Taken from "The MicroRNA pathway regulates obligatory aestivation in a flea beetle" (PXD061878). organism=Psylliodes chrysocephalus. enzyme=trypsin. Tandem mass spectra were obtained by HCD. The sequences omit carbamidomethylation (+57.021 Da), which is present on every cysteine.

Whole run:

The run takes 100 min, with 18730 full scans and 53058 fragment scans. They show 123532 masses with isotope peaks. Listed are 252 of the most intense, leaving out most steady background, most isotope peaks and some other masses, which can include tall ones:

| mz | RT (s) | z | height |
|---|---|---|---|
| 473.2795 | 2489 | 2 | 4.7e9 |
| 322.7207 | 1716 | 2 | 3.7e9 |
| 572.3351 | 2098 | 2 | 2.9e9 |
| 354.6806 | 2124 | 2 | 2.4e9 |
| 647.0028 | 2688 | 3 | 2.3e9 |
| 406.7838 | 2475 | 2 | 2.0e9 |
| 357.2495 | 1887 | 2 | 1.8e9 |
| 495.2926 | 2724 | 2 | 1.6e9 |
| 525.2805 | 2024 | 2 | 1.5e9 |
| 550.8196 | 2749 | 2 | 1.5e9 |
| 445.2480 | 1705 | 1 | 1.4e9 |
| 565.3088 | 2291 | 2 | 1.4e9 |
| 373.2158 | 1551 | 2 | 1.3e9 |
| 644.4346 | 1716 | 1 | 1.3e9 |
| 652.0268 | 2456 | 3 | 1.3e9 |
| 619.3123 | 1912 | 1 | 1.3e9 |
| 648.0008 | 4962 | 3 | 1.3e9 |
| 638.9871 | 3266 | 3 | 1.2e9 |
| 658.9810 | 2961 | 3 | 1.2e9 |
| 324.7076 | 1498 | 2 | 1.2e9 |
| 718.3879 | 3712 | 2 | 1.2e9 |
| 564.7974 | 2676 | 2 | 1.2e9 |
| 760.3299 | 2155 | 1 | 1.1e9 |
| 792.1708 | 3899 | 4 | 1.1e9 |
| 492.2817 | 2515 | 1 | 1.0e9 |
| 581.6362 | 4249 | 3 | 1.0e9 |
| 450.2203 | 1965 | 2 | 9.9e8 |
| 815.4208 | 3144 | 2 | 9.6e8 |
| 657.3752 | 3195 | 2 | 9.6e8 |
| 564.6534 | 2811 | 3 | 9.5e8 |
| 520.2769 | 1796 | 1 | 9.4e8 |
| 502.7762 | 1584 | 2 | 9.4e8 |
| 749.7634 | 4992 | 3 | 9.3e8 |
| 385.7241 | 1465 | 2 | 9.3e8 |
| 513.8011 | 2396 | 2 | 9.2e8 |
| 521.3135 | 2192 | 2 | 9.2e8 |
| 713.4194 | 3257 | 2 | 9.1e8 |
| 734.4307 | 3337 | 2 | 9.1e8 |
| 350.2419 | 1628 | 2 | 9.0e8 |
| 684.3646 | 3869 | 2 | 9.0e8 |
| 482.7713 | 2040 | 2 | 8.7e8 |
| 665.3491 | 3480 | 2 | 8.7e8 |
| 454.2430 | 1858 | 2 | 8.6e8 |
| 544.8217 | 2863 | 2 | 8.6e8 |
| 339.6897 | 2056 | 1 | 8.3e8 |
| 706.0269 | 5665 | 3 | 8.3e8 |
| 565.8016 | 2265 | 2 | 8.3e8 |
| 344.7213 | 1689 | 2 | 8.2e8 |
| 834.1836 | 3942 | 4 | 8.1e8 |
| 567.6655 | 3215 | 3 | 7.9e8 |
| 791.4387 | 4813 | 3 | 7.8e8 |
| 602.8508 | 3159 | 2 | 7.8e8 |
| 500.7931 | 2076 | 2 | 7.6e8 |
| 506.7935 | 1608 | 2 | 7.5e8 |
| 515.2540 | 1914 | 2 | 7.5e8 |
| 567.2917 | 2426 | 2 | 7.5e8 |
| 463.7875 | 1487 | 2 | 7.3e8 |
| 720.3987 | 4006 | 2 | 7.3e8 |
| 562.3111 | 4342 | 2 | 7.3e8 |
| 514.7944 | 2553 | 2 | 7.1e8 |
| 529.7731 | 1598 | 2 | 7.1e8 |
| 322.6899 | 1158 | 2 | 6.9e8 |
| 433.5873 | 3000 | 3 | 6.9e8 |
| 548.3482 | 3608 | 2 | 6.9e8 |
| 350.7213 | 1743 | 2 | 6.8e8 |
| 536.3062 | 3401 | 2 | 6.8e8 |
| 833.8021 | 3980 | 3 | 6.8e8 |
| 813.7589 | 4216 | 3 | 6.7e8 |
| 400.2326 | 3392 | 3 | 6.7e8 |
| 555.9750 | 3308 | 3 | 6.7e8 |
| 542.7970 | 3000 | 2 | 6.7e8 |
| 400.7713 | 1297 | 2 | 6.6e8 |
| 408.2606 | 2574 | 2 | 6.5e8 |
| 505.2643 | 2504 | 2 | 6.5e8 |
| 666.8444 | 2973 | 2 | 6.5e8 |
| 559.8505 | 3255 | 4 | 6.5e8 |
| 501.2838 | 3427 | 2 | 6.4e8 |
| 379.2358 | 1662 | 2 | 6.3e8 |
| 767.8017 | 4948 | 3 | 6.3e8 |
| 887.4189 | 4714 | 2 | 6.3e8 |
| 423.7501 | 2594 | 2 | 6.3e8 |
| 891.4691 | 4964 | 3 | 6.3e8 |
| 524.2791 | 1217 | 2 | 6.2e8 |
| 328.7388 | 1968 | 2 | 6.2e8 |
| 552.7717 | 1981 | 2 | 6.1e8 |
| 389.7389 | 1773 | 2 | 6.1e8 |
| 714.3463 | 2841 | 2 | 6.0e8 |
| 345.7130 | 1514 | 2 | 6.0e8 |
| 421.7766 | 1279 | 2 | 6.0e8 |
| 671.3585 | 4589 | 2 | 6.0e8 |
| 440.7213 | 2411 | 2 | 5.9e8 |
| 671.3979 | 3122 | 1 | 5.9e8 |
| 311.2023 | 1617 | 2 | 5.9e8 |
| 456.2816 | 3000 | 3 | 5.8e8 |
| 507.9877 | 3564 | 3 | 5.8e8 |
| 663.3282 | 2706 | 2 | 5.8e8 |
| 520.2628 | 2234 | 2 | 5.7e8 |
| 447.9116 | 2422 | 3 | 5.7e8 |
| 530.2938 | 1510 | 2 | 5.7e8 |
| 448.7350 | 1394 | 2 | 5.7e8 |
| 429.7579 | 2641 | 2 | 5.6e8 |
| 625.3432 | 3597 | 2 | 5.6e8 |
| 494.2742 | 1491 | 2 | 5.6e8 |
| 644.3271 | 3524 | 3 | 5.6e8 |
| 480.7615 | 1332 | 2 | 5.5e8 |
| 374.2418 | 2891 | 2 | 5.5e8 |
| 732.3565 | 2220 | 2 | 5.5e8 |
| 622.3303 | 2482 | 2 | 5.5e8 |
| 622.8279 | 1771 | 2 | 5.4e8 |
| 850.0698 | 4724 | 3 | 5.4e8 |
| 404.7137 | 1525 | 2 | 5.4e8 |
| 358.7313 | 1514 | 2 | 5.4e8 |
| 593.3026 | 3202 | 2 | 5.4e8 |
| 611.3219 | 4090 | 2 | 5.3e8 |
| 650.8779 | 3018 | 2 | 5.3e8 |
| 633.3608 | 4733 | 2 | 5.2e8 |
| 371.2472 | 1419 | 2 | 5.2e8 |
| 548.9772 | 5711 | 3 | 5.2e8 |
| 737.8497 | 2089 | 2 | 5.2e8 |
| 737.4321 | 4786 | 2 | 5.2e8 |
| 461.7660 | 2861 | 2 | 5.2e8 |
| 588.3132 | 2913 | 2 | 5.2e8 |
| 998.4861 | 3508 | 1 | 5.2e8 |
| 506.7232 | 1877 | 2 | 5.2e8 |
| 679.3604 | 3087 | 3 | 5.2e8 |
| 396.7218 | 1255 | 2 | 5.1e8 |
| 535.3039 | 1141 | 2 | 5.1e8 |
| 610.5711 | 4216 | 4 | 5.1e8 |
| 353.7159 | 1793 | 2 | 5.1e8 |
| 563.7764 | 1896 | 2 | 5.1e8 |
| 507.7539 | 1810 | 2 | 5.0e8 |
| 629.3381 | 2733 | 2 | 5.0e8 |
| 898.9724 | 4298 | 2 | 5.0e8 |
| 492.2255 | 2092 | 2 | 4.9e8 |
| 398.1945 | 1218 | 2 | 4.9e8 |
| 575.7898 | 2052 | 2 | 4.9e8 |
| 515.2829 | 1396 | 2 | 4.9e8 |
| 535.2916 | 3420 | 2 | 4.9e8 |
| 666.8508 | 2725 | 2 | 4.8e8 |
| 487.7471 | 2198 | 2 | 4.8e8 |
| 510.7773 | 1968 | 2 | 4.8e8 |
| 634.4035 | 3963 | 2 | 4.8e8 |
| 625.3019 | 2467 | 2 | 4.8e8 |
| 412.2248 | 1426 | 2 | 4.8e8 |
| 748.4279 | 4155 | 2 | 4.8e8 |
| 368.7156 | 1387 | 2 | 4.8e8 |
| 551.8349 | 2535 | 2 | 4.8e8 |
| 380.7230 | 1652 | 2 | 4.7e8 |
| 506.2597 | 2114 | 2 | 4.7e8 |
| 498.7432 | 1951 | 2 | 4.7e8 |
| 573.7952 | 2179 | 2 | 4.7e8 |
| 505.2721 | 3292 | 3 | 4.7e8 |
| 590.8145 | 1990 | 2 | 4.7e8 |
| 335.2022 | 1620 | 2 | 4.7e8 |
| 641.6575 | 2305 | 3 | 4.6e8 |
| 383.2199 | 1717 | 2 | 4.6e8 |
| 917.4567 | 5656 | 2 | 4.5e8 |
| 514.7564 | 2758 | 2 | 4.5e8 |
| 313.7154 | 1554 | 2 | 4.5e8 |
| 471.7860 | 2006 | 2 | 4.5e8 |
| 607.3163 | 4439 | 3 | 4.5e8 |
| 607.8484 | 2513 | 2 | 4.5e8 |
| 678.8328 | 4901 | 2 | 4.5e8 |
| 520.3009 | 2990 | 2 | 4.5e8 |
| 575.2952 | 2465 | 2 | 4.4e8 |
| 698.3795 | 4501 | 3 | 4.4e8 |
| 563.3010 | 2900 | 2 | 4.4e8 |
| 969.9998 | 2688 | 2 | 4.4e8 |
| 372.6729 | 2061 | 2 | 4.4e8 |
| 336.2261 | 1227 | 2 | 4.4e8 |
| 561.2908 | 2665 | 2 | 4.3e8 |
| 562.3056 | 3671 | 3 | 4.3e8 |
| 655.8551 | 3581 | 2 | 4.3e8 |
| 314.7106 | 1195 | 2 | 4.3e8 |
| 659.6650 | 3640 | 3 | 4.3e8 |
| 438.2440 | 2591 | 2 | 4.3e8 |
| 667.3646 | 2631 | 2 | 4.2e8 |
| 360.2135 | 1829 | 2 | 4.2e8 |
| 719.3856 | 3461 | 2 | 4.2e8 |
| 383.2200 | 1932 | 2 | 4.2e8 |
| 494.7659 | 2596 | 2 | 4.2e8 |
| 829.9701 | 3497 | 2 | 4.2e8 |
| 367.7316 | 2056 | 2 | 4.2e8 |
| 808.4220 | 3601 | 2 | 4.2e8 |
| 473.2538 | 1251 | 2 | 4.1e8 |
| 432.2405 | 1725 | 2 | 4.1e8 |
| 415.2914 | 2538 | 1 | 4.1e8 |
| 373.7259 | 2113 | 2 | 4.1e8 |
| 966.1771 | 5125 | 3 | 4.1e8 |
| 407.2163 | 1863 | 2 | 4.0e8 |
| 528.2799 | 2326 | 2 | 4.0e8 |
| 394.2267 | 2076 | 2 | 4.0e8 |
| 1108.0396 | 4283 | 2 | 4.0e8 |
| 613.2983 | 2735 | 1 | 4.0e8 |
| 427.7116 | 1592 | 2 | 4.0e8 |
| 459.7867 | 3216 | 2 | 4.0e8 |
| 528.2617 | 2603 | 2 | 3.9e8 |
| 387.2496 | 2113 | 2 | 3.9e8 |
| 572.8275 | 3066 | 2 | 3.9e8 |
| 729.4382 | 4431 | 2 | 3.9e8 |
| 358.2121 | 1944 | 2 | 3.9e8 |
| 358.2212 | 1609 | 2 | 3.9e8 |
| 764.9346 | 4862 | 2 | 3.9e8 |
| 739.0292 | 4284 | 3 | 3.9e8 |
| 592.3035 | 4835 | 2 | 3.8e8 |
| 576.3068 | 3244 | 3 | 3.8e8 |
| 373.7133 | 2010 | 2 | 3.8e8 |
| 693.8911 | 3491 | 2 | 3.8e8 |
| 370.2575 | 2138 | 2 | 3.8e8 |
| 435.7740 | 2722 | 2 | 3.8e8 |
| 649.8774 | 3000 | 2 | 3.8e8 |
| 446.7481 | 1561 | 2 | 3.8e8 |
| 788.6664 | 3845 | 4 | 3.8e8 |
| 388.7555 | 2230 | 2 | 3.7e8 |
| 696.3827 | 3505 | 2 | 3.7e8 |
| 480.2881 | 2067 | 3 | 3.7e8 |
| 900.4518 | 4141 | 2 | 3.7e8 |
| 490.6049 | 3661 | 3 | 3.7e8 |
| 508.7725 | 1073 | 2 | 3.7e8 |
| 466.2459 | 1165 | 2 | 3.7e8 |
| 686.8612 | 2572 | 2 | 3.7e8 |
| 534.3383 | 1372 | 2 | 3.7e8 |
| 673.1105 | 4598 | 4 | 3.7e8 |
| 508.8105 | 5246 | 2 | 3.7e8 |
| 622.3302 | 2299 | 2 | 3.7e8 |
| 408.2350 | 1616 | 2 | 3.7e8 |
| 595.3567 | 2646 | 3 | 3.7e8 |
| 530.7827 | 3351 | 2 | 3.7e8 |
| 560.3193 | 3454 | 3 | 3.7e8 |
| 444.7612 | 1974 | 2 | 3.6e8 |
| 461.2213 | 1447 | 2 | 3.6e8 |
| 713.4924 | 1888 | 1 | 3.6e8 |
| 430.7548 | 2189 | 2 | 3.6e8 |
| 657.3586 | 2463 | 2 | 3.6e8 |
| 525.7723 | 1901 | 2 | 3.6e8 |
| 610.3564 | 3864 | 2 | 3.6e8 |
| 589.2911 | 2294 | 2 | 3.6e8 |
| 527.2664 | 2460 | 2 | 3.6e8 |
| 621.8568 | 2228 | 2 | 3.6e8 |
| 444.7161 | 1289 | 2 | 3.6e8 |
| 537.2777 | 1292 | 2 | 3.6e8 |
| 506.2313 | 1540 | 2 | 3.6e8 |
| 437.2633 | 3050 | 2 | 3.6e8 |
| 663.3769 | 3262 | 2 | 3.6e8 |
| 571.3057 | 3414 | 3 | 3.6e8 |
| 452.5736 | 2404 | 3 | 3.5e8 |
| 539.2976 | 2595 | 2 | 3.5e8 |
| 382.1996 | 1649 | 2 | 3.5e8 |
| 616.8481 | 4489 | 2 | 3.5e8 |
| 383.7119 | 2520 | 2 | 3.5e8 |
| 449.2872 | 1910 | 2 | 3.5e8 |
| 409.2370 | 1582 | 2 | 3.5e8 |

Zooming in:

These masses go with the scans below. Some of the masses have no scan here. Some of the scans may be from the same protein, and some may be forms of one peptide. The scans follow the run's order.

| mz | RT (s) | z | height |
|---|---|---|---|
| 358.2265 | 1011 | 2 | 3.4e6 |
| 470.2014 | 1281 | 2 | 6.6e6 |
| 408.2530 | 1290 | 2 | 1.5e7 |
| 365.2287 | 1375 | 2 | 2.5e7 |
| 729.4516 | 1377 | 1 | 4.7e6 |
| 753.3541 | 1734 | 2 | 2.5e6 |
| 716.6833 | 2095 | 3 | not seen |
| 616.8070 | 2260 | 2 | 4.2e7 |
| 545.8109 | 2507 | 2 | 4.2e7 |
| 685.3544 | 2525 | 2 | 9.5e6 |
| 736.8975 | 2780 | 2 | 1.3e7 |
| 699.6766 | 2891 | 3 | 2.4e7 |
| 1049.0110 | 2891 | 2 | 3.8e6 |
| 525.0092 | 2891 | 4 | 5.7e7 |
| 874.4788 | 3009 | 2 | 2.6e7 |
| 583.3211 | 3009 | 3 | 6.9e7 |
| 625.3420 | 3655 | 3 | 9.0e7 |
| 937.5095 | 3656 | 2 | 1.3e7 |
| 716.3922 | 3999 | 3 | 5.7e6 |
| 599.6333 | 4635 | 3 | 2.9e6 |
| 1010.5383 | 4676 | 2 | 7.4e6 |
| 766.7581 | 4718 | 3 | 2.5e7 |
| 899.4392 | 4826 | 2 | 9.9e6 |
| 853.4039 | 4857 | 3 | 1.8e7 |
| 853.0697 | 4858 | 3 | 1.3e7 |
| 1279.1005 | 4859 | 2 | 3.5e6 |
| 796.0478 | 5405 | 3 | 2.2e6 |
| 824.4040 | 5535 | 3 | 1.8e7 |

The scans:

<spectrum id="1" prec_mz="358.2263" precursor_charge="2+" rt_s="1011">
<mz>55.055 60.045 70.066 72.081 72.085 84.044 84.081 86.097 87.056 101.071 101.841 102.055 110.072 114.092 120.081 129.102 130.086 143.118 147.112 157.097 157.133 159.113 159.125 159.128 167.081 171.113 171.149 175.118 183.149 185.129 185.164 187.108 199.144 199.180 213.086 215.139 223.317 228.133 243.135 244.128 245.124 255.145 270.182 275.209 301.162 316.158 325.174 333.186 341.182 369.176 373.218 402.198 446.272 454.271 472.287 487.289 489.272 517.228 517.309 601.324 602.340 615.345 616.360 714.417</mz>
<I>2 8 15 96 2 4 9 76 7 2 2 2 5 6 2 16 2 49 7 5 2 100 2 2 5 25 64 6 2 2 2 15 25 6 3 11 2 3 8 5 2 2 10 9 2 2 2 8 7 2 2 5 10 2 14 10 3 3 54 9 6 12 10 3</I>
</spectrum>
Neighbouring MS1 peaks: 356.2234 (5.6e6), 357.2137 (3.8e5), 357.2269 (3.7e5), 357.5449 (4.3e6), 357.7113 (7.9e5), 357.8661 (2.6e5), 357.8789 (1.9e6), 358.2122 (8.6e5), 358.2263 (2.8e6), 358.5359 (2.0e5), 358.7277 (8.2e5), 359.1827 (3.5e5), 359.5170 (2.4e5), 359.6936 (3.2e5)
Ions assigned: y1 175.118, y3 333.186, y4 446.272, y5 517.309, b2 199.144, b3 270.182, y2-NH3 245.124, y3-NH3 316.158, a2 171.149, int. VA-CO 143.118, int. AI-CO 157.133, int. VA 171.113, int. AI 185.129, immonium S 60.045, immonium V 72.081, immonium L/I 86.097
Peptide matches:
1. VVAIASR, 30%
Source protein: Trans-1,2-dihydrobenzene-1,2-diol dehydrogenase (PSYICH_LOCUS4886, A0A9P0CIA7), if the peptide is right

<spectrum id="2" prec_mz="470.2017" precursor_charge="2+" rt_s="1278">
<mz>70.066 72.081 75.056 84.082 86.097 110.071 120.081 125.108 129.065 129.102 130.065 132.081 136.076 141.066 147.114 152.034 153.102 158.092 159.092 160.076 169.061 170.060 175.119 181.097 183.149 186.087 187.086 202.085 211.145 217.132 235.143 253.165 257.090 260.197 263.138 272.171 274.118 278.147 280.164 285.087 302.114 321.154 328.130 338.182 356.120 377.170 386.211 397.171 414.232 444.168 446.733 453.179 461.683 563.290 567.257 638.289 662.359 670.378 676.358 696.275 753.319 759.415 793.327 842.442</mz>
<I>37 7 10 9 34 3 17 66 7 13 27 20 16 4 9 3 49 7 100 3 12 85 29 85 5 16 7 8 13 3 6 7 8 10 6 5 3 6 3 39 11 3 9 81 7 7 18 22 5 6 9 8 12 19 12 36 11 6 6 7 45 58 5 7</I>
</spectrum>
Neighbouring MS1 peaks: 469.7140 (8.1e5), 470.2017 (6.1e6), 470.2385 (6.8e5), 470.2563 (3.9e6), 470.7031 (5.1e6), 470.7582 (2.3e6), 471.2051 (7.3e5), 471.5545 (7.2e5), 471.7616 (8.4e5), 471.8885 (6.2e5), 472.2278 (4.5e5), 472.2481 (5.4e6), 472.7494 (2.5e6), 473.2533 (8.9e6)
Ions assigned: y1 175.119, y2 338.182, y4 567.257, y5 638.289, y6 753.319, b2 302.114, y1-NH3 158.092, y2-NH3 321.154, a2 274.118, prec-NH3++ 461.683, immonium Y 136.076, immonium W 159.092
Peptide matches:
1. WDANDYR, 99%
Source protein: Zinc finger CHCC-type domain-containing protein (PSYICH_LOCUS13291, A0A9P0D2Z2)

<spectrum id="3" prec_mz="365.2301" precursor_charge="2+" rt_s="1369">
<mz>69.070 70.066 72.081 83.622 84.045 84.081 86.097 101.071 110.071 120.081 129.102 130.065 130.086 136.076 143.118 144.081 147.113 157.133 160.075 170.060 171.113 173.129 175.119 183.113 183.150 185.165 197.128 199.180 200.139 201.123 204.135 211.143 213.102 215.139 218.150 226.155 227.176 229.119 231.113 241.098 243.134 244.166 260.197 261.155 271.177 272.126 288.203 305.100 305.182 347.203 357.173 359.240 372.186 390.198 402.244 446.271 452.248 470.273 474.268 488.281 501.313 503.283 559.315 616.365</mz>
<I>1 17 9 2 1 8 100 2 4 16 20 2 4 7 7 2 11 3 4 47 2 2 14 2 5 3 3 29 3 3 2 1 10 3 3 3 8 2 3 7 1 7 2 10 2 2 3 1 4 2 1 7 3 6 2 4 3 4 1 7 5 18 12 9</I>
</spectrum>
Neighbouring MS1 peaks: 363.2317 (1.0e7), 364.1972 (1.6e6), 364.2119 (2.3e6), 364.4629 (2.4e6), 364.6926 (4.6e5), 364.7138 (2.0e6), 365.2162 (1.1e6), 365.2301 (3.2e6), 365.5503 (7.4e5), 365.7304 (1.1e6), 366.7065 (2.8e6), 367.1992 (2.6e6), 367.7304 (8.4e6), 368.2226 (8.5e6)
Ions assigned: y1 147.113, y2 204.135, y3 261.155, y4 390.198, y5 503.283, y6 616.365, b2 227.176, y1-H2O 129.102, y1-NH3 130.086, y4-H2O 372.186, a2 199.180, int. LE-CO 215.139, int. LE 243.134, immonium E-H2O 84.045, immonium K-NH3 84.081, immonium L/I 86.097
Peptide matches:
1. LLLEGGK, 98%
Source protein: Trans-1,2-dihydrobenzene-1,2-diol dehydrogenase (PSYICH_LOCUS4886, A0A9P0CIA7)

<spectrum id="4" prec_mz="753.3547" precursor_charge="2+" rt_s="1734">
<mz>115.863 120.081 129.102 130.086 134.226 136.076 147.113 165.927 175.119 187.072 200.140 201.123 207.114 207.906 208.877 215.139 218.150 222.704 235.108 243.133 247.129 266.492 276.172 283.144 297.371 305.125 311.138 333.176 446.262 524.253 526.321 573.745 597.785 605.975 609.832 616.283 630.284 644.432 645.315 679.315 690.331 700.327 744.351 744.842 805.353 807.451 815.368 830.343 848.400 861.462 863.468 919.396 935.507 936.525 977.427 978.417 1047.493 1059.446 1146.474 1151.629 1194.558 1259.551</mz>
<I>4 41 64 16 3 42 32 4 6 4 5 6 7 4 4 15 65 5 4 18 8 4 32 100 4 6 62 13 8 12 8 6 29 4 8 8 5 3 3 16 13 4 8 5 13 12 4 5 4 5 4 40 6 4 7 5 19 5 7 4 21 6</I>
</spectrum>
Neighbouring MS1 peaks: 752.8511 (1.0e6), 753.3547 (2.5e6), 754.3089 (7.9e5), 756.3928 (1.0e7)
Ions assigned: y1 147.113, y2 218.150, y3 333.176, y4 446.262, y6 690.331, y7 805.353, y8 919.396, y9 1047.493, y9++ 524.253, y10 1194.558, y10++ 597.785, y11++ 679.315, b2 311.138, b6 815.368, b8 1059.446, y1-H2O 129.102, y1-NH3 130.086, y2-H2O 200.140, y2-NH3 201.123, a2 283.144, int. DA 187.072, int. FK 276.172, immonium F 120.081, immonium Y 136.076
Peptide matches:
1. FYFKNDEDLDAK picked at isotope +1, 99%
Source protein: Serpin domain-containing protein (PSYICH_LOCUS9422, A0A9P0D215)

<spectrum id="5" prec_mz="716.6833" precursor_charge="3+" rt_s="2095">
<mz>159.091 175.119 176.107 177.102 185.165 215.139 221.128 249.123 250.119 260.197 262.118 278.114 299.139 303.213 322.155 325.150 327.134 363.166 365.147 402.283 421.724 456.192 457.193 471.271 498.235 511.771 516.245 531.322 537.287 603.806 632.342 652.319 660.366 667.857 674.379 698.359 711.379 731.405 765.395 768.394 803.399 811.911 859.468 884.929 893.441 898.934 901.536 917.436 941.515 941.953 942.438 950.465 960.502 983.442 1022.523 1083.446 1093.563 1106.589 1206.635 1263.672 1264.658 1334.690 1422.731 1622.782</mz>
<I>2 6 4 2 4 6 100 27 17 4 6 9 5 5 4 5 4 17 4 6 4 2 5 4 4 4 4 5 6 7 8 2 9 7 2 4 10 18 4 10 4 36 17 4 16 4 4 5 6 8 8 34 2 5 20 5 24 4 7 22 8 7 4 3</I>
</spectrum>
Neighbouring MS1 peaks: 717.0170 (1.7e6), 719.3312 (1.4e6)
Ions assigned: y2 303.213, y3 402.283, y4 531.322, y5 660.366, y6 731.405, y7 859.468, y8 1022.523, y8++ 511.771, y9 1093.563, y10 1206.635, y11 1263.672, y11++ 632.342, y12 1334.690, y12++ 667.857, y13++ 711.379, y14++ 768.394, y15++ 811.911, y16++ 893.441, y17++ 950.465, b2 249.123, b3 363.166, y7-NH3++ 421.724, y15-NH3++ 803.399, y16-NH3++ 884.929, y17-NH3++ 941.953, a2 221.128, int. NY-CO 250.119, int. FN 262.118, int. NY 278.114, int. NYS 365.147
Peptide matches:
1. TFNYSNSAGLAYQAEEVRK, 99%
Source protein: Trans-1,2-dihydrobenzene-1,2-diol dehydrogenase (PSYICH_LOCUS4886, A0A9P0CIA7)

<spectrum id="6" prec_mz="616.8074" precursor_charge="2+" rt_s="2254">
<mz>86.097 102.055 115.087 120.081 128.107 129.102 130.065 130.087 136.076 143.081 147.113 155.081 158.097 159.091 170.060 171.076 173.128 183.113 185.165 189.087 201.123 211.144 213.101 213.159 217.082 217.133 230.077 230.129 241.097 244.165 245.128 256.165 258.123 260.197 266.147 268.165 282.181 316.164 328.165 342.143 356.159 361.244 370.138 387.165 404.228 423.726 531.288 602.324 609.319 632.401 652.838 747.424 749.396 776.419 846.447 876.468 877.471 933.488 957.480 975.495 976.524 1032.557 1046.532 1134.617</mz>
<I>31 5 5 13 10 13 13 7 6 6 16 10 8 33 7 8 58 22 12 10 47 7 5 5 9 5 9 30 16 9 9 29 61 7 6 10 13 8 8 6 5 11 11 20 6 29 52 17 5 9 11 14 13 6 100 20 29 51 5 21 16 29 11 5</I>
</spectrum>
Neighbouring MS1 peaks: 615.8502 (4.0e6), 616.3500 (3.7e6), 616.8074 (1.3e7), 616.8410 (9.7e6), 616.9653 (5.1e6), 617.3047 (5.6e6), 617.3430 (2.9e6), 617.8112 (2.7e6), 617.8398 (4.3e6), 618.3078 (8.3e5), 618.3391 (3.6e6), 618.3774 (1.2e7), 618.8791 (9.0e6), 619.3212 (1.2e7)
Ions assigned: y5 531.288, y5++ 266.147, y6 602.324, y7 749.396, y8 846.447, y8++ 423.726, y9 975.495, y10 1046.532, b2 258.123, b3 387.165, y9-H2O 957.480, a2 230.129, int. PFA 316.164, immonium E 102.055, immonium F 120.081, immonium W 159.091
Peptide matches:
1. WAEPFAPSATR, 99%
Source protein: Serpin domain-containing protein (PSYICH_LOCUS9422, A0A9P0D215)

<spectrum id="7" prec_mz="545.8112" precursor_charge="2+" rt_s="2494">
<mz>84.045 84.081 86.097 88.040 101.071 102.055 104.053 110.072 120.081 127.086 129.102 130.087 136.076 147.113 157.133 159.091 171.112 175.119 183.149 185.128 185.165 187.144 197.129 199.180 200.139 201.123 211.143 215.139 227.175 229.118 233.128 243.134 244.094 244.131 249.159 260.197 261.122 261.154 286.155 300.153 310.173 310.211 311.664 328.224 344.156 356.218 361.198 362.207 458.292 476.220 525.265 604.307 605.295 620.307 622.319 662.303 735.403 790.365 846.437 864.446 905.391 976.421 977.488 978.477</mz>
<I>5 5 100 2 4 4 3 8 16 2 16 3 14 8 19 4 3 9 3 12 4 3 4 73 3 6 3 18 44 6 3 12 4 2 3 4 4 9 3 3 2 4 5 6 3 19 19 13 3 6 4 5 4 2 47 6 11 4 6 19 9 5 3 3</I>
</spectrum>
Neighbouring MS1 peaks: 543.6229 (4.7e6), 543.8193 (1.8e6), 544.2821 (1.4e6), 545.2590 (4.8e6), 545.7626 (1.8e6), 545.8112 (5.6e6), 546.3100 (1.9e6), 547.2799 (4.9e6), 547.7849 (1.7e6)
Ions assigned: y1 147.113, y2 261.154, y3 362.207, y4 525.265, y5 622.319, y5++ 311.664, y6 735.403, y7 864.446, b2 227.175, b3 356.218, y1-H2O 129.102, y1-NH3 130.087, y2-NH3 244.131, y5-H2O 604.307, y5-NH3 605.295, y7-H2O 846.437, a2 199.180, a3 328.224, int. LP-CO 183.149, int. LP 211.143, int. LE-CO 215.139, int. PY-CO 233.128, int. LE 243.134, int. PY 261.122, immonium E-H2O 84.045, immonium K-NH3 84.081, immonium L/I 86.097, immonium E 102.055, immonium Y 136.076
Peptide matches:
1. LLELPYTNK, 99%
Source protein: Serpin domain-containing protein (PSYICH_LOCUS9422, A0A9P0D215)

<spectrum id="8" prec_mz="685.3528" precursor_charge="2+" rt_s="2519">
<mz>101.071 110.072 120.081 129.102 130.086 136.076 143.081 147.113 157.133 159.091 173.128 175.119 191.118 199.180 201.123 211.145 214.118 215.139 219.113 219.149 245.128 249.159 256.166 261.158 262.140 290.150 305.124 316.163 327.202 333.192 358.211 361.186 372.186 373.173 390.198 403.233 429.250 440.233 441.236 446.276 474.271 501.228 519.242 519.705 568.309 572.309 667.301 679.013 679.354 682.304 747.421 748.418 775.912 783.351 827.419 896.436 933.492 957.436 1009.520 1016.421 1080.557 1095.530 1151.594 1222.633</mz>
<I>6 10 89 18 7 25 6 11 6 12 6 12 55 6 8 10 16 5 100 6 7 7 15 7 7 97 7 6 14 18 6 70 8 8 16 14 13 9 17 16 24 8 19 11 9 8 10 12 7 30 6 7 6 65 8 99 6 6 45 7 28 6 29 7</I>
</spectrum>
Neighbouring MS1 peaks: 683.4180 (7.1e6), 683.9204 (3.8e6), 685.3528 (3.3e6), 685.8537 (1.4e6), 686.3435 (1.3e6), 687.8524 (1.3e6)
Ions assigned: y1 147.113, y2 262.140, y3 390.198, y4 519.242, y5 682.304, y6 783.351, y7 896.436, y8 1009.520, y9 1080.557, y10 1151.594, y11 1222.633, b2 219.113, b3 290.150, b4 361.186, b5 474.271, y1-H2O 129.102, y1-NH3 130.086, y3-H2O 372.186, y3-NH3 373.173, y4-H2O 501.228, a2 191.118, a4 333.192, a5 446.276, int. AA 143.081, int. AAA 214.118, int. IT 215.139, int. AAI 256.166, int. AAAI 327.202, immonium Q 101.071, immonium F 120.081, immonium Y 136.076
Peptide matches:
1. FAAAIITYEQDK, 99%
Source protein: Trans-1,2-dihydrobenzene-1,2-diol dehydrogenase (PSYICH_LOCUS4886, A0A9P0CIA7)

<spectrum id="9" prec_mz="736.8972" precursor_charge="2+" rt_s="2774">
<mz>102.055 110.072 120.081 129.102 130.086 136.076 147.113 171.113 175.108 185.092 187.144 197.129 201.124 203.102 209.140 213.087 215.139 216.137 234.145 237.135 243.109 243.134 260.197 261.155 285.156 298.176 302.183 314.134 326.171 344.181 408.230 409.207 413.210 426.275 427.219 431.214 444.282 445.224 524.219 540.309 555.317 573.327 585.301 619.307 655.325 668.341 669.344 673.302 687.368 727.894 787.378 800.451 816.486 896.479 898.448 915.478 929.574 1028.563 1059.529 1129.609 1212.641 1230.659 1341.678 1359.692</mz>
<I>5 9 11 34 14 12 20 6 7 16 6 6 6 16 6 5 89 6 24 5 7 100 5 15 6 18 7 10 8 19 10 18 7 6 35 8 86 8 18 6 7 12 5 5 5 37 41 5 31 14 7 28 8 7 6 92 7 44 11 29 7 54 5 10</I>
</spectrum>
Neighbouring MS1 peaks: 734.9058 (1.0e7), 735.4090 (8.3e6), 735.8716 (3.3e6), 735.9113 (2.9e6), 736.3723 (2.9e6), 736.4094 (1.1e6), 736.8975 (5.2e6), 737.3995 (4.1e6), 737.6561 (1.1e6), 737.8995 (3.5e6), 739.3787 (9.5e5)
Ions assigned: y1 147.113, y2 234.145, y4 444.282, y5 573.327, y6 687.368, y7 800.451, y8 915.478, y9 1028.563, y10 1129.609, y11 1230.659, y12 1359.692, b2 243.134, b3 344.181, b4 445.224, y1-H2O 129.102, y1-NH3 130.086, y2-H2O 216.137, y4-H2O 426.275, y5-H2O 555.317, y8-NH3 898.448, y11-H2O 1212.641, y12-H2O 1341.678, b3-H2O 326.171, b4-H2O 427.219, b6-H2O 655.325, a2 215.139, prec-H2O++ 727.894, int. TT-CO 175.108, int. TT-H2O 185.092, int. LS 201.124, int. TT 203.102, int. PLS 298.176, int. TTID 431.214, immonium E 102.055
Peptide matches:
1. IETTIDLNEPLSK, 99%
Source protein: Serpin domain-containing protein (PSYICH_LOCUS9422, A0A9P0D215)

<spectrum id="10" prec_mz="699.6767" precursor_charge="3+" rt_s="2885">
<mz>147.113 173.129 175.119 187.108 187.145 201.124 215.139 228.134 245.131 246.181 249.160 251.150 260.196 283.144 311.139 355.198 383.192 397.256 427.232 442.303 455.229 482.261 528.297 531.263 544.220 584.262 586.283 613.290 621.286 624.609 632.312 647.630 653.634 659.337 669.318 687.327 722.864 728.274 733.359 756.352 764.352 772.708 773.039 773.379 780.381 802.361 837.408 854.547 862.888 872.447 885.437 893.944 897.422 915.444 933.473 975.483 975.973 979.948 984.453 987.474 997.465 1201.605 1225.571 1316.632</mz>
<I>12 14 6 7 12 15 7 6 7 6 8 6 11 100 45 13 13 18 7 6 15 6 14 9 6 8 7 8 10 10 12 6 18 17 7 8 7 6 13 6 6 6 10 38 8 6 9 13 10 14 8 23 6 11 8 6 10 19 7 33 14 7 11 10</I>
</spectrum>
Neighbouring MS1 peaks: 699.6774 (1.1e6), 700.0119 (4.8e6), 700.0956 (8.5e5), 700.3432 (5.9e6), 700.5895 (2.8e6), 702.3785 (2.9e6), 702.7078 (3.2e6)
Ions assigned: y1 147.113, y2 260.196, y3 397.256, y4 528.297, y5 659.337, y6 773.379, y7 872.447, y8 987.474, y10 1201.605, y11 1316.632, y12++ 722.864, y13++ 780.381, y14++ 837.408, y15++ 893.944, y16++ 975.483, b2 311.139, b8 997.465, b10 1225.571, b10++ 613.290, y6-NH3 756.352, y15-NH3++ 885.437, a2 283.144, int. TI-CO 187.145, int. TI 215.139, int. LN 228.134, int. HI 251.150
Peptide matches:
1. FYLNDKDTIDVNMMHIK, 99%
Source protein: Serpin domain-containing protein (PSYICH_LOCUS9422, A0A9P0D215)

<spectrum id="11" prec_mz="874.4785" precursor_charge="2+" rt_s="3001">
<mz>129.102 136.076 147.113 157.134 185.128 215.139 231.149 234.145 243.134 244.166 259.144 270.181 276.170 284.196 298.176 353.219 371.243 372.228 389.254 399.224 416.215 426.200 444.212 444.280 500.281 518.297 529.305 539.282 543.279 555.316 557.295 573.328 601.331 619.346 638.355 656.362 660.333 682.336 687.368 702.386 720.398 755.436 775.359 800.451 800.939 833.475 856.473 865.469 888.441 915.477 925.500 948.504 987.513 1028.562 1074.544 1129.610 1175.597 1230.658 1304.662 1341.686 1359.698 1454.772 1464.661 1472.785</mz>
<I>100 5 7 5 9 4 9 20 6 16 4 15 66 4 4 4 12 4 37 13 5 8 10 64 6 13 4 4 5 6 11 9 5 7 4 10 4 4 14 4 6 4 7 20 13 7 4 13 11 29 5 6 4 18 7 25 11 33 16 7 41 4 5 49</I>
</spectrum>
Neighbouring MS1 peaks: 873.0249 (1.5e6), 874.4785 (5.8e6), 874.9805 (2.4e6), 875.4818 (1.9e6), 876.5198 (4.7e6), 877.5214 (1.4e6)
Compared with scan 9, this peptide measures about 275.16 Da heavier. Recurring here: scan 9's y5, y6, y7, y8, y9, y10, y11 and y12. Moved by the same mass: scan 9's b2 to 518.297 (b4 here), b3 to 619.346 (b5 here), b4 to 720.398 (b6 here).
Ions assigned: y1 147.113, y2 234.145, y4 444.280, y5 573.328, y6 687.368, y7 800.451, y8 915.477, y9 1028.562, y10 1129.610, y11 1230.658, y12 1359.698, y13 1472.785, y14++ 800.939, b2 276.170, b3 389.254, b4 518.297, b5 619.346, b6 720.398, b7 833.475, b8 948.504, b11 1304.662, y1-H2O 129.102, y5-H2O 555.316, y12-H2O 1341.686, y13-H2O 1454.772, b2-NH3 259.144, b3-H2O 371.243, b3-NH3 372.228, b5-H2O 601.331, b6-H2O 702.386, prec-H2O++ 865.469, int. TI 215.139, int. IE 243.134, int. PLS 298.176
Peptide matches:
1. FKIETTIDLNEPLSK, 99%
Source protein: Serpin domain-containing protein (PSYICH_LOCUS9422, A0A9P0D215)

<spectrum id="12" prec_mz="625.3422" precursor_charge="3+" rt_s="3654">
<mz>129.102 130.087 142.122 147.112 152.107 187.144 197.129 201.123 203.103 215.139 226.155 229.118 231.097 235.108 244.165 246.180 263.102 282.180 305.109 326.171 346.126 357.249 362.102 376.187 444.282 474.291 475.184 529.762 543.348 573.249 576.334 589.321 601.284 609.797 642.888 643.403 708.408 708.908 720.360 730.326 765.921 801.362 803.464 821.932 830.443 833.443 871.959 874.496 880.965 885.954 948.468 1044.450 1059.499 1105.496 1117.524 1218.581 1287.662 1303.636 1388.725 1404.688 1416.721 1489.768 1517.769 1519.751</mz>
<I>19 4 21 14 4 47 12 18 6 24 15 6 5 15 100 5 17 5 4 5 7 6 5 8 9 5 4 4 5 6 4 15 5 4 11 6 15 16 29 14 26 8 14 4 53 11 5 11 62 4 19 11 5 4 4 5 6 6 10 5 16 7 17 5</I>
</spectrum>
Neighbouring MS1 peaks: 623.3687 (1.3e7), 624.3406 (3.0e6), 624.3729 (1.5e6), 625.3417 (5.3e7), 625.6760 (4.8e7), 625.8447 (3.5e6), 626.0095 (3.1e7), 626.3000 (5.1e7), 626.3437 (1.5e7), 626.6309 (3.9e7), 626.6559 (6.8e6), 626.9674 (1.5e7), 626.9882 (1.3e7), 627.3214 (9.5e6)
Ions assigned: y1 147.112, y2 244.165, y3 357.249, y4 444.282, y5 543.348, y11++ 642.888, y12++ 708.408, y13++ 765.921, y14++ 830.443, y15++ 880.965, b2 215.139, b10 1218.581, b10++ 609.797, b13 1517.769, y1-H2O 129.102, y1-NH3 130.087, y2-H2O 226.155, y14-NH3++ 821.932, y15-H2O++ 871.959, b2-H2O 197.129, b3-H2O 326.171, b10-NH3++ 601.284, a2 187.144, a13 1489.768, int. SL 201.123, int. TE-CO 203.103, int. EV 229.118, int. TE 231.097, int. TED 346.126, y12++ iso1 708.908
Peptide matches:
1. ITEDMFRPEVIVSLPK, 99%
Source protein: Serpin domain-containing protein (PSYICH_LOCUS9422, A0A9P0D215)
Probably co-isolated: DFLAGGISAAISK (2+), giving b2 263.102, b3 376.187, y6 576.334, y9 803.464, y10 874.496

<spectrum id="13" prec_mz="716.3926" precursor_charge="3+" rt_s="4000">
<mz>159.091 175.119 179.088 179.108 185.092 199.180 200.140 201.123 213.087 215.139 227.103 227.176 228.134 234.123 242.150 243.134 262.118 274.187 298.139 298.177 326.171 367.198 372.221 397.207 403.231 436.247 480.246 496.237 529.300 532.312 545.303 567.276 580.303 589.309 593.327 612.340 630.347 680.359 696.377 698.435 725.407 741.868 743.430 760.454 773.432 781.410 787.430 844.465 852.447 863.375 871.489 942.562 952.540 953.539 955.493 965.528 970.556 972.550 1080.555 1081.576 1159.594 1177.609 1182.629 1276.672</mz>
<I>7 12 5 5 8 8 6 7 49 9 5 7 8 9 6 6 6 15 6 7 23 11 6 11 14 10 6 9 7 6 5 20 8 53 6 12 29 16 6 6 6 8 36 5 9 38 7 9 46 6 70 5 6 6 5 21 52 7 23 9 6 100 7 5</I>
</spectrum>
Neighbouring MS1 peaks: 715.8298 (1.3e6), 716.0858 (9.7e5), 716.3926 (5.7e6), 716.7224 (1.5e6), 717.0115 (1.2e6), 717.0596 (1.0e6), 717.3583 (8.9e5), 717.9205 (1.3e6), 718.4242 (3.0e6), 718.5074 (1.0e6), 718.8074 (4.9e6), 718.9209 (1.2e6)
Ions assigned: y3 367.198, y4 496.237, y5 567.276, y6 680.359, y7 781.410, y8 852.447, y9 965.528, y10 1080.555, y11 1177.609, y11++ 589.309, y12 1276.672, b2 200.140, b5 529.300, b6 630.347, b7 743.430, b7++ 372.221, b8 871.489, b8++ 436.247, b9 970.556, b11 1182.629, y11-H2O 1159.594, y11-H2O++ 580.303, b6-H2O 612.340, b9-H2O 952.540, b9-NH3 953.539, a9 942.562, int. PD-CO 185.092, int. PD 213.087, int. LT 215.139, int. QV 228.134, int. LQ 242.150, int. PDI 326.171, int. PDIA 397.207
Peptide matches:
1. KALTDTLQVPDIATLAEGYK, 99%
Source protein: Serpin domain-containing protein (PSYICH_LOCUS9422, A0A9P0D215)

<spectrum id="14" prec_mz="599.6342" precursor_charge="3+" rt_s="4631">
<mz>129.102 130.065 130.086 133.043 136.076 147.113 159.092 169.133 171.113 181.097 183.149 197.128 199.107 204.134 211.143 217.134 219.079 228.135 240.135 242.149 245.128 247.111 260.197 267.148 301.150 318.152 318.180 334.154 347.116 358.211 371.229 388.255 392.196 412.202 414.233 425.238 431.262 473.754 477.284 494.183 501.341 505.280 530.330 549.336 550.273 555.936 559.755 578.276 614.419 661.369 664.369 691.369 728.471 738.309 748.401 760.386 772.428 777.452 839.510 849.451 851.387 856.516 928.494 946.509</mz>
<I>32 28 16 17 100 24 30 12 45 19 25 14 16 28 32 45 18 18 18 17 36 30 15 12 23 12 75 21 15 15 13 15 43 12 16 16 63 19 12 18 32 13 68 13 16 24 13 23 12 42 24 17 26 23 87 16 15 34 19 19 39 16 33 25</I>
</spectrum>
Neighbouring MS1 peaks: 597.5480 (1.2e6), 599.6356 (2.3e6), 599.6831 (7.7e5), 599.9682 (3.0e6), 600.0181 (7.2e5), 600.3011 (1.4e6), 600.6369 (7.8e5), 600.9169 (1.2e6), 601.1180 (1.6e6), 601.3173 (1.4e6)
Ions assigned: y1 147.113, y2 204.134, y3 318.180, y4 431.262, y5 530.330, y6 661.369, y7 748.401, y8 849.451, y9 946.509, y9++ 473.754, b2 211.143, b3 358.211, b4 505.280, b6 851.387, y1-H2O 129.102, y1-NH3 130.086, y3-NH3 301.150, y4-NH3 414.233, y9-H2O 928.494, a2 183.149, a4 477.284, int. PT-CO 171.113, int. PT-H2O 181.097, int. PT 199.107, int. PF-CO 217.134, int. SM 219.079, int. IN 228.135, int. PF 245.128, int. FW 334.154, int. WC 347.116, int. PFF 392.196, int. FWC 494.183, int. PFFW 578.276, int. PFFWC 738.309, immonium C(cam) 133.043, immonium W 159.092
Peptide matches:
1. IPFFWCPTSMVINGK, 99%
Source protein: Trans-1,2-dihydrobenzene-1,2-diol dehydrogenase (PSYICH_LOCUS4886, A0A9P0CIA7)

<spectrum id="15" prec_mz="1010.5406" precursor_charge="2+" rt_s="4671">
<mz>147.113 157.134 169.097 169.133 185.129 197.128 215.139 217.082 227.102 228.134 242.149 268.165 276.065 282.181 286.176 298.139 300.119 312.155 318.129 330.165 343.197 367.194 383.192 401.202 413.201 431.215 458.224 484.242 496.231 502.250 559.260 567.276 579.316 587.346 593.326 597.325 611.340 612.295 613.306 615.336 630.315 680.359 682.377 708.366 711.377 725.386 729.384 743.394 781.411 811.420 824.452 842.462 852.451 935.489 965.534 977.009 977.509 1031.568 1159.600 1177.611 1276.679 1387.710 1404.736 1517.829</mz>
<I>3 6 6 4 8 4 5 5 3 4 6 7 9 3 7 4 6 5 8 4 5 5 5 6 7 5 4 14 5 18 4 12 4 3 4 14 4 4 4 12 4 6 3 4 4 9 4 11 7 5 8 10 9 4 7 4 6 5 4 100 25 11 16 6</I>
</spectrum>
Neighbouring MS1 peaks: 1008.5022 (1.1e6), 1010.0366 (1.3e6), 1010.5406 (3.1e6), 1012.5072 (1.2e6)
Ions assigned: y1 147.113, y3 367.194, y5 567.276, y6 680.359, y7 781.411, y8 852.451, y9 965.534, y11 1177.611, y12 1276.679, y13 1404.736, y14 1517.829, b2 185.129, b3 286.176, b4 401.202, b5 502.250, b6 615.336, b7 743.394, b8 842.462, y11-H2O 1159.600, y13-NH3 1387.710, b3-H2O 268.165, b4-H2O 383.192, b5-H2O 484.242, b6-H2O 597.325, b7-H2O 725.386, b8-H2O 824.452, a2 157.134, int. VP-CO 169.133, int. VP 197.128, int. LT 215.139, int. TD 217.082, int. QV 228.134, int. LQ 242.149, int. TDT-H2O 300.119, int. VPD 312.155, int. TDT 318.129, int. LTD 330.165, int. TLQ 343.197, int. LTDT 431.215, int. DTLQ 458.224, int. PDIATL 611.340
Peptide matches:
1. ALTDTLQVPDIATLAEGYK picked at isotope +1, 99%
Source protein: Serpin domain-containing protein (PSYICH_LOCUS9422, A0A9P0D215)

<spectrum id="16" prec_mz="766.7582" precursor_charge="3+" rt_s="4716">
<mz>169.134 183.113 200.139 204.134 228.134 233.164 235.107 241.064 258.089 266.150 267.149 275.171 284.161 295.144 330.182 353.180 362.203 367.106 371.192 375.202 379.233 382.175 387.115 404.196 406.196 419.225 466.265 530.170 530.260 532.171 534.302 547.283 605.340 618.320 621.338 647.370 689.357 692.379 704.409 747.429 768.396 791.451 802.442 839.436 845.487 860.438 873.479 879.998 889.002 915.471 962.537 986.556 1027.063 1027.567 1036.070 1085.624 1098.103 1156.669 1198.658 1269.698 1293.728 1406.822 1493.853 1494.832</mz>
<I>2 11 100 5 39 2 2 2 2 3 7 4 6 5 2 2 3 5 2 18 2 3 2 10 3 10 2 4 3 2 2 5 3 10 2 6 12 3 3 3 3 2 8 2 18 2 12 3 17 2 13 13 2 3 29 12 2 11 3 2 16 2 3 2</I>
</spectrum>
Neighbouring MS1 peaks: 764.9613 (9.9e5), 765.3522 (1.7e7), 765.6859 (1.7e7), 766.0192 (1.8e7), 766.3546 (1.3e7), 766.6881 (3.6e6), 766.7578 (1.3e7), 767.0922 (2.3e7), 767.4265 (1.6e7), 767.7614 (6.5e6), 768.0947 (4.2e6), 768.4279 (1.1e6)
Ions assigned: y2 204.134, y3 275.171, y4 362.203, y5 419.225, y6 547.283, y7 618.320, y8 689.357, y9 802.442, y10 873.479, y11 986.556, y12 1085.624, y13 1156.669, y14 1293.728, y14++ 647.370, y15 1406.822, y16 1493.853, y16++ 747.429, y18++ 845.487, y19++ 889.002, y20++ 962.537, y21++ 1036.070, b2 228.134, b3 375.202, y6-NH3 530.260, y19-H2O++ 879.998, y21-H2O++ 1027.063, y21-NH3++ 1027.567, a2 200.139, int. FS 235.107, int. SPV-H2O 266.150, int. FF-CO 267.149, int. SPV 284.161, int. FF 295.144, int. SPVS 371.192, int. FFS 382.175, int. PVSIH 534.302, int. PVSIHA 605.340
Peptide matches:
1. NIFFSPVSIHAVLALAAQGSAGK, 99%
Source protein: Serpin domain-containing protein (PSYICH_LOCUS9422, A0A9P0D215)

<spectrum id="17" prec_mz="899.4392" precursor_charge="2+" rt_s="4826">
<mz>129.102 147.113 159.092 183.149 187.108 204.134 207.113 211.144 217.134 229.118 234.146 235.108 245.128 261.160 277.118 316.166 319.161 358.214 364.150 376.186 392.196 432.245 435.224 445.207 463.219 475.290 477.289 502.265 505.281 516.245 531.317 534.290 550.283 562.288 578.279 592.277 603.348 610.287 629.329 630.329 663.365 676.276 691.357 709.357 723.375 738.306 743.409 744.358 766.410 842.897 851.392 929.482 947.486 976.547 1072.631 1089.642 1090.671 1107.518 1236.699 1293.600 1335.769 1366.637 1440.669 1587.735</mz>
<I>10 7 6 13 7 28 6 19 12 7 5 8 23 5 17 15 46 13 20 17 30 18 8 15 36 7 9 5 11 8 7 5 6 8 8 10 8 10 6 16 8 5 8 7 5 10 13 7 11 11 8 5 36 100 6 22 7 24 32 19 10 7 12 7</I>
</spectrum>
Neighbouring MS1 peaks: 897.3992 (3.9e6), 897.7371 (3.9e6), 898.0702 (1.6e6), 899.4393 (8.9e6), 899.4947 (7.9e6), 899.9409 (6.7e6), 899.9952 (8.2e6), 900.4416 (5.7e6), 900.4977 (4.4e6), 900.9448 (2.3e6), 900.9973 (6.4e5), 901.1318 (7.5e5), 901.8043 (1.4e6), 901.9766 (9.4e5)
Compared with scan 14, this peptide measures about 0.98 Da heavier. Recurring here: scan 14's b2, b3, b4, b6, y1 and y2. Moved by the same mass: that scan's y3 to 319.161, y4 to 432.245, y5 to 531.317, y9 to 947.486.
Ions assigned: y1 147.113, y2 204.134, y3 319.161, y4 432.245, y5 531.317, y9 947.486, y10 1107.518, y11 1293.600, y12 1440.669, y13 1587.735, y14++ 842.897, b2 211.144, b3 358.214, b4 505.281, b5 691.357, b6 851.392, b11 1366.637, y1-H2O 129.102, y2-NH3 187.108, y9-H2O 929.482, a2 183.149, a4 477.289, a5 663.365, int. PFF 392.196, int. PTSMV 516.245, int. PFFW 578.279, int. PTSMVI 629.329, int. PFFWC 738.306, immonium W 159.092
Peptide matches:
1. IPFFWCPTSMVIN[Deamidated]GK, 99%
Source protein: Trans-1,2-dihydrobenzene-1,2-diol dehydrogenase (PSYICH_LOCUS4886, A0A9P0CIA7)

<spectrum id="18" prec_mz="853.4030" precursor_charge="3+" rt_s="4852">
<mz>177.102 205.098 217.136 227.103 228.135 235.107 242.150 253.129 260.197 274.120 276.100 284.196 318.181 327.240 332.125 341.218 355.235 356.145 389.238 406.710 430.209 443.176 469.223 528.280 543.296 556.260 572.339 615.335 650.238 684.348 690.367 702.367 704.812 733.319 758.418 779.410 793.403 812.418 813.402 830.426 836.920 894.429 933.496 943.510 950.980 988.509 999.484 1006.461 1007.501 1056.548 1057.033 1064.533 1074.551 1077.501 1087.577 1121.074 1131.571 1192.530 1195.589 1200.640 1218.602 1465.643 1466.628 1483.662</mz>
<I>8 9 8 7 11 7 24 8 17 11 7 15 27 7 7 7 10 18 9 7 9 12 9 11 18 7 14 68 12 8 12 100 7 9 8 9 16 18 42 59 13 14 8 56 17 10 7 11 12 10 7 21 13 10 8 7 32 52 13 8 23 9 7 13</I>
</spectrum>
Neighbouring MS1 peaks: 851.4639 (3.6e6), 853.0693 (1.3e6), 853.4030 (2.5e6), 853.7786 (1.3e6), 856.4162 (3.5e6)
Ions assigned: y2 260.197, y3 389.238, y5 615.335, y6 702.367, y7 830.426, y8 943.510, y9 1074.551, y10 1131.571, y11 1218.602, b3 284.196, b4 355.235, b6 543.296, b7 690.367, b10 1006.461, b11 1077.501, b12 1192.530, b15 1483.662, y7-H2O 812.418, y7-NH3 813.402, y7-H2O++ 406.710, y9-H2O 1056.548, b15-H2O 1465.643, b15-NH3 1466.628, a4 327.240, int. PE 227.103, int. FS 235.107, int. LQ 242.150, int. SGM 276.100, int. PEE 356.145, int. GMLQ 430.209, int. SPEE 443.176
Peptide matches:
1. LGLAGMFSNDADFSGMLQSPEELK picked at isotope +1, 99%
Source protein: Serpin domain-containing protein (PSYICH_LOCUS9422, A0A9P0D215)

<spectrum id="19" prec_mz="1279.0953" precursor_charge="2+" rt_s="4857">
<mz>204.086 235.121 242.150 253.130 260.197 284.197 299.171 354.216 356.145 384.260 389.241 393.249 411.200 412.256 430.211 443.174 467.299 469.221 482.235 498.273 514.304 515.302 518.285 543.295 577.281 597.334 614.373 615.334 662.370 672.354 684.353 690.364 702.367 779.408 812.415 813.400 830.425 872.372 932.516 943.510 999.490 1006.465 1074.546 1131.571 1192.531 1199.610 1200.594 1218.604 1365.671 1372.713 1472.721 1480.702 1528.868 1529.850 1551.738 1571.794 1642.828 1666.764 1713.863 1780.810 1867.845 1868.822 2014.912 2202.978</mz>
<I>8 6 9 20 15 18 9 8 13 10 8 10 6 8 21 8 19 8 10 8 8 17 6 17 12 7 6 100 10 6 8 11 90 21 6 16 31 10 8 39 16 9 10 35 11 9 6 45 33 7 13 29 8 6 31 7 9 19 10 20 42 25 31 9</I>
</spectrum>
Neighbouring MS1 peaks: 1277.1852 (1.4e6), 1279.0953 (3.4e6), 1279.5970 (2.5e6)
Ions assigned: y2 260.197, y3 389.241, y4 518.285, y5 615.334, y6 702.367, y7 830.425, y8 943.510, y9 1074.546, y10 1131.571, y11 1218.604, y12 1365.671, y13 1480.702, y14 1551.738, y15 1666.764, y16 1780.810, y17 1867.845, y18 2014.912, y20 2202.978, b3 284.197, b5 412.256, b6 543.295, b7 690.364, b10 1006.465, b12 1192.531, y6-H2O 684.353, y7-H2O 812.415, y7-NH3 813.400, y11-H2O 1200.594, b7-H2O 672.354, a5 384.260, a6 515.302, a7 662.370, int. LQ 242.150, int. GLAG 299.171, int. PEE 356.145, int. GMLQ 430.211
Peptide matches:
1. LGLAGMFSNDADFSGMLQSPEELK, 99%
Source protein: Serpin domain-containing protein (PSYICH_LOCUS9422, A0A9P0D215)

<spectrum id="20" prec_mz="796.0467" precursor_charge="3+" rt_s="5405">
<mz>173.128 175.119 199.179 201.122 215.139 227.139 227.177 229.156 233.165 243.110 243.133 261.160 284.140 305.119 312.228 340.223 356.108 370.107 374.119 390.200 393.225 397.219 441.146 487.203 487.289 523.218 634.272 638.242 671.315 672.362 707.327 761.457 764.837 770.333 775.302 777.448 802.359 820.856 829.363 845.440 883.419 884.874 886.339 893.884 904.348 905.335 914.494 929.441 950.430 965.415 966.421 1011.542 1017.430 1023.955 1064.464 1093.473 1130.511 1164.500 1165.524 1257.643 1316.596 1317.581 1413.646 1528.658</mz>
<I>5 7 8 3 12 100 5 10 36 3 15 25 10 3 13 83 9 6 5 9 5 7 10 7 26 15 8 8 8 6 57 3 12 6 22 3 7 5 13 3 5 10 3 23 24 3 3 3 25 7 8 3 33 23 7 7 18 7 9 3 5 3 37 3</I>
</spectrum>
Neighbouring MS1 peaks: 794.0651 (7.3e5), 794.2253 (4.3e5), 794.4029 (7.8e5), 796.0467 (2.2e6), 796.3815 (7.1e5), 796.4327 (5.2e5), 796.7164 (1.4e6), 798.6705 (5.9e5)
Ions assigned: y4 523.218, y5 638.242, y6 775.302, y7 904.348, y8 1017.430, y9 1130.511, y10 1316.596, y11 1413.646, y11++ 707.327, y12 1528.658, y12++ 764.837, y13++ 829.363, y14++ 893.884, y15++ 950.430, y16++ 1023.955, b2 227.139, b3 340.223, b4 487.289, y7-H2O 886.339, y13-NH3++ 820.856, y14-H2O++ 884.874, a3 312.228, int. LL-CO 199.179, int. LE-CO 215.139, int. LL 227.177, int. LF-CO 233.165, int. LE 243.133, int. LF 261.160, int. PW 284.140, int. EED-H2O 356.108, int. EED 374.119, int. FLE 390.200, int. LEED 487.203
Peptide matches:
1. [Acetyl]-ALLFLEEDPWLLEHDSCEK, 99%
Source protein: t-SNARE coiled-coil homology domain-containing protein (PSYICH_LOCUS1068, A0A9P0G5X0)

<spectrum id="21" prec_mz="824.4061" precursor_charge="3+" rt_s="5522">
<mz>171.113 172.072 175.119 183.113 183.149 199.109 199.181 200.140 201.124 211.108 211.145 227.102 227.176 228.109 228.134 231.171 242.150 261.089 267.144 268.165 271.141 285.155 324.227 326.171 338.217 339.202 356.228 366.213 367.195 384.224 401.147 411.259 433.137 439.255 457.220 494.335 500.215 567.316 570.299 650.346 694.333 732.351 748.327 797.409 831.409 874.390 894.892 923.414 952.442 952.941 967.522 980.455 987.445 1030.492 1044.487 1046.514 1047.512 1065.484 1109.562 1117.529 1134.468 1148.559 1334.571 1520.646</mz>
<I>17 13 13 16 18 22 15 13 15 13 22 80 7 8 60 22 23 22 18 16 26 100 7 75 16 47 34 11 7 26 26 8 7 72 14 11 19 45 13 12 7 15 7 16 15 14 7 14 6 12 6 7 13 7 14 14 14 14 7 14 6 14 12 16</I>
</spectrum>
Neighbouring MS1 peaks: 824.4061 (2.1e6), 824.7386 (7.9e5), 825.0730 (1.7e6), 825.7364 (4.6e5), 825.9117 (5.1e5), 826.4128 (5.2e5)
Ions assigned: none made
Peptide matches: no peptide assigned

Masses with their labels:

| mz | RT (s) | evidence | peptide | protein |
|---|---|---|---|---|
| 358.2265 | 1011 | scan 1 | VVAIASR (only a guess) | Trans-1,2-dihydrobenzene-1,2-diol dehydrogenase (A0A9P0CIA7), if the peptide is right |
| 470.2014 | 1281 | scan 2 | WDANDYR | Zinc finger CHCC-type domain-containing protein (A0A9P0D2Z2) |
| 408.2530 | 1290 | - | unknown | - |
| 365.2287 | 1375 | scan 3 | LLLEGGK | Trans-1,2-dihydrobenzene-1,2-diol dehydrogenase (A0A9P0CIA7) |
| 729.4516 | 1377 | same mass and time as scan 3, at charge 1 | LLLEGGK | Trans-1,2-dihydrobenzene-1,2-diol dehydrogenase (A0A9P0CIA7) |
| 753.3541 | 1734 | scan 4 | FYFKNDEDLDAK picked at isotope +1 | Serpin domain-containing protein (A0A9P0D215) |
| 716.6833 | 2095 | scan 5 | TFNYSNSAGLAYQAEEVRK | Trans-1,2-dihydrobenzene-1,2-diol dehydrogenase (A0A9P0CIA7) |
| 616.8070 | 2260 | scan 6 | WAEPFAPSATR | Serpin domain-containing protein (A0A9P0D215) |
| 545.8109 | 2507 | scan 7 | LLELPYTNK | Serpin domain-containing protein (A0A9P0D215) |
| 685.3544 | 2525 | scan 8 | FAAAIITYEQDK | Trans-1,2-dihydrobenzene-1,2-diol dehydrogenase (A0A9P0CIA7) |
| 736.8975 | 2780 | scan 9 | IETTIDLNEPLSK | Serpin domain-containing protein (A0A9P0D215) |
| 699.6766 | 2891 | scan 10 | FYLNDKDTIDVNMMHIK | Serpin domain-containing protein (A0A9P0D215) |
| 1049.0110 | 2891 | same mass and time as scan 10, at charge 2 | FYLNDKDTIDVNMMHIK | Serpin domain-containing protein (A0A9P0D215) |
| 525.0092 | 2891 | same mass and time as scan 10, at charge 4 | FYLNDKDTIDVNMMHIK | Serpin domain-containing protein (A0A9P0D215) |
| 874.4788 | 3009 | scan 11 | FKIETTIDLNEPLSK | Serpin domain-containing protein (A0A9P0D215) |
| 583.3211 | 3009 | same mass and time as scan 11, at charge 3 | FKIETTIDLNEPLSK | Serpin domain-containing protein (A0A9P0D215) |
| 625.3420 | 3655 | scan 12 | ITEDMFRPEVIVSLPK | Serpin domain-containing protein (A0A9P0D215) |
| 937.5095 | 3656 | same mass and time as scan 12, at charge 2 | ITEDMFRPEVIVSLPK | Serpin domain-containing protein (A0A9P0D215) |
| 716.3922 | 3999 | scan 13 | KALTDTLQVPDIATLAEGYK | Serpin domain-containing protein (A0A9P0D215) |
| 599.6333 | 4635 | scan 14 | IPFFWCPTSMVINGK | Trans-1,2-dihydrobenzene-1,2-diol dehydrogenase (A0A9P0CIA7) |
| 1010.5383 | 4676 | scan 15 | ALTDTLQVPDIATLAEGYK picked at isotope +1 | Serpin domain-containing protein (A0A9P0D215) |
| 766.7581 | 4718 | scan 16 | NIFFSPVSIHAVLALAAQGSAGK | Serpin domain-containing protein (A0A9P0D215) |
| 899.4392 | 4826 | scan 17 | IPFFWCPTSMVIN[Deamidated]GK | Trans-1,2-dihydrobenzene-1,2-diol dehydrogenase (A0A9P0CIA7) |
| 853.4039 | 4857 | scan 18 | LGLAGMFSNDADFSGMLQSPEELK picked at isotope +1 | Serpin domain-containing protein (A0A9P0D215) |
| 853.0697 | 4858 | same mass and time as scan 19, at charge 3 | LGLAGMFSNDADFSGMLQSPEELK | Serpin domain-containing protein (A0A9P0D215) |
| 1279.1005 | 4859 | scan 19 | LGLAGMFSNDADFSGMLQSPEELK | Serpin domain-containing protein (A0A9P0D215) |
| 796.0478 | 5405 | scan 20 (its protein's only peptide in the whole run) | [Acetyl]-ALLFLEEDPWLLEHDSCEK | t-SNARE coiled-coil homology domain-containing protein (A0A9P0G5X0) (rests on one peptide) |
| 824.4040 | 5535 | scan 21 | unknown | - |

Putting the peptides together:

- Scans 3, 5, 8, 14 and 17: 4 peptides of Trans-1,2-dihydrobenzene-1,2-diol dehydrogenase (PSYICH_LOCUS4886, A0A9P0CIA7). These scans cover residues 85-91, 211-222, 249-263 and 275-293 of its 335 residues. Scan 1 may belong here too.
- Scans 4, 6, 7, 9, 10, 11, 12, 13, 15, 16, 18 and 19: 11 peptides of Serpin domain-containing protein (PSYICH_LOCUS9422, A0A9P0D215). These scans cover residues 92-114, 117-136, 234-244, 248-264, 267-287 and 317-371 of its 449 residues.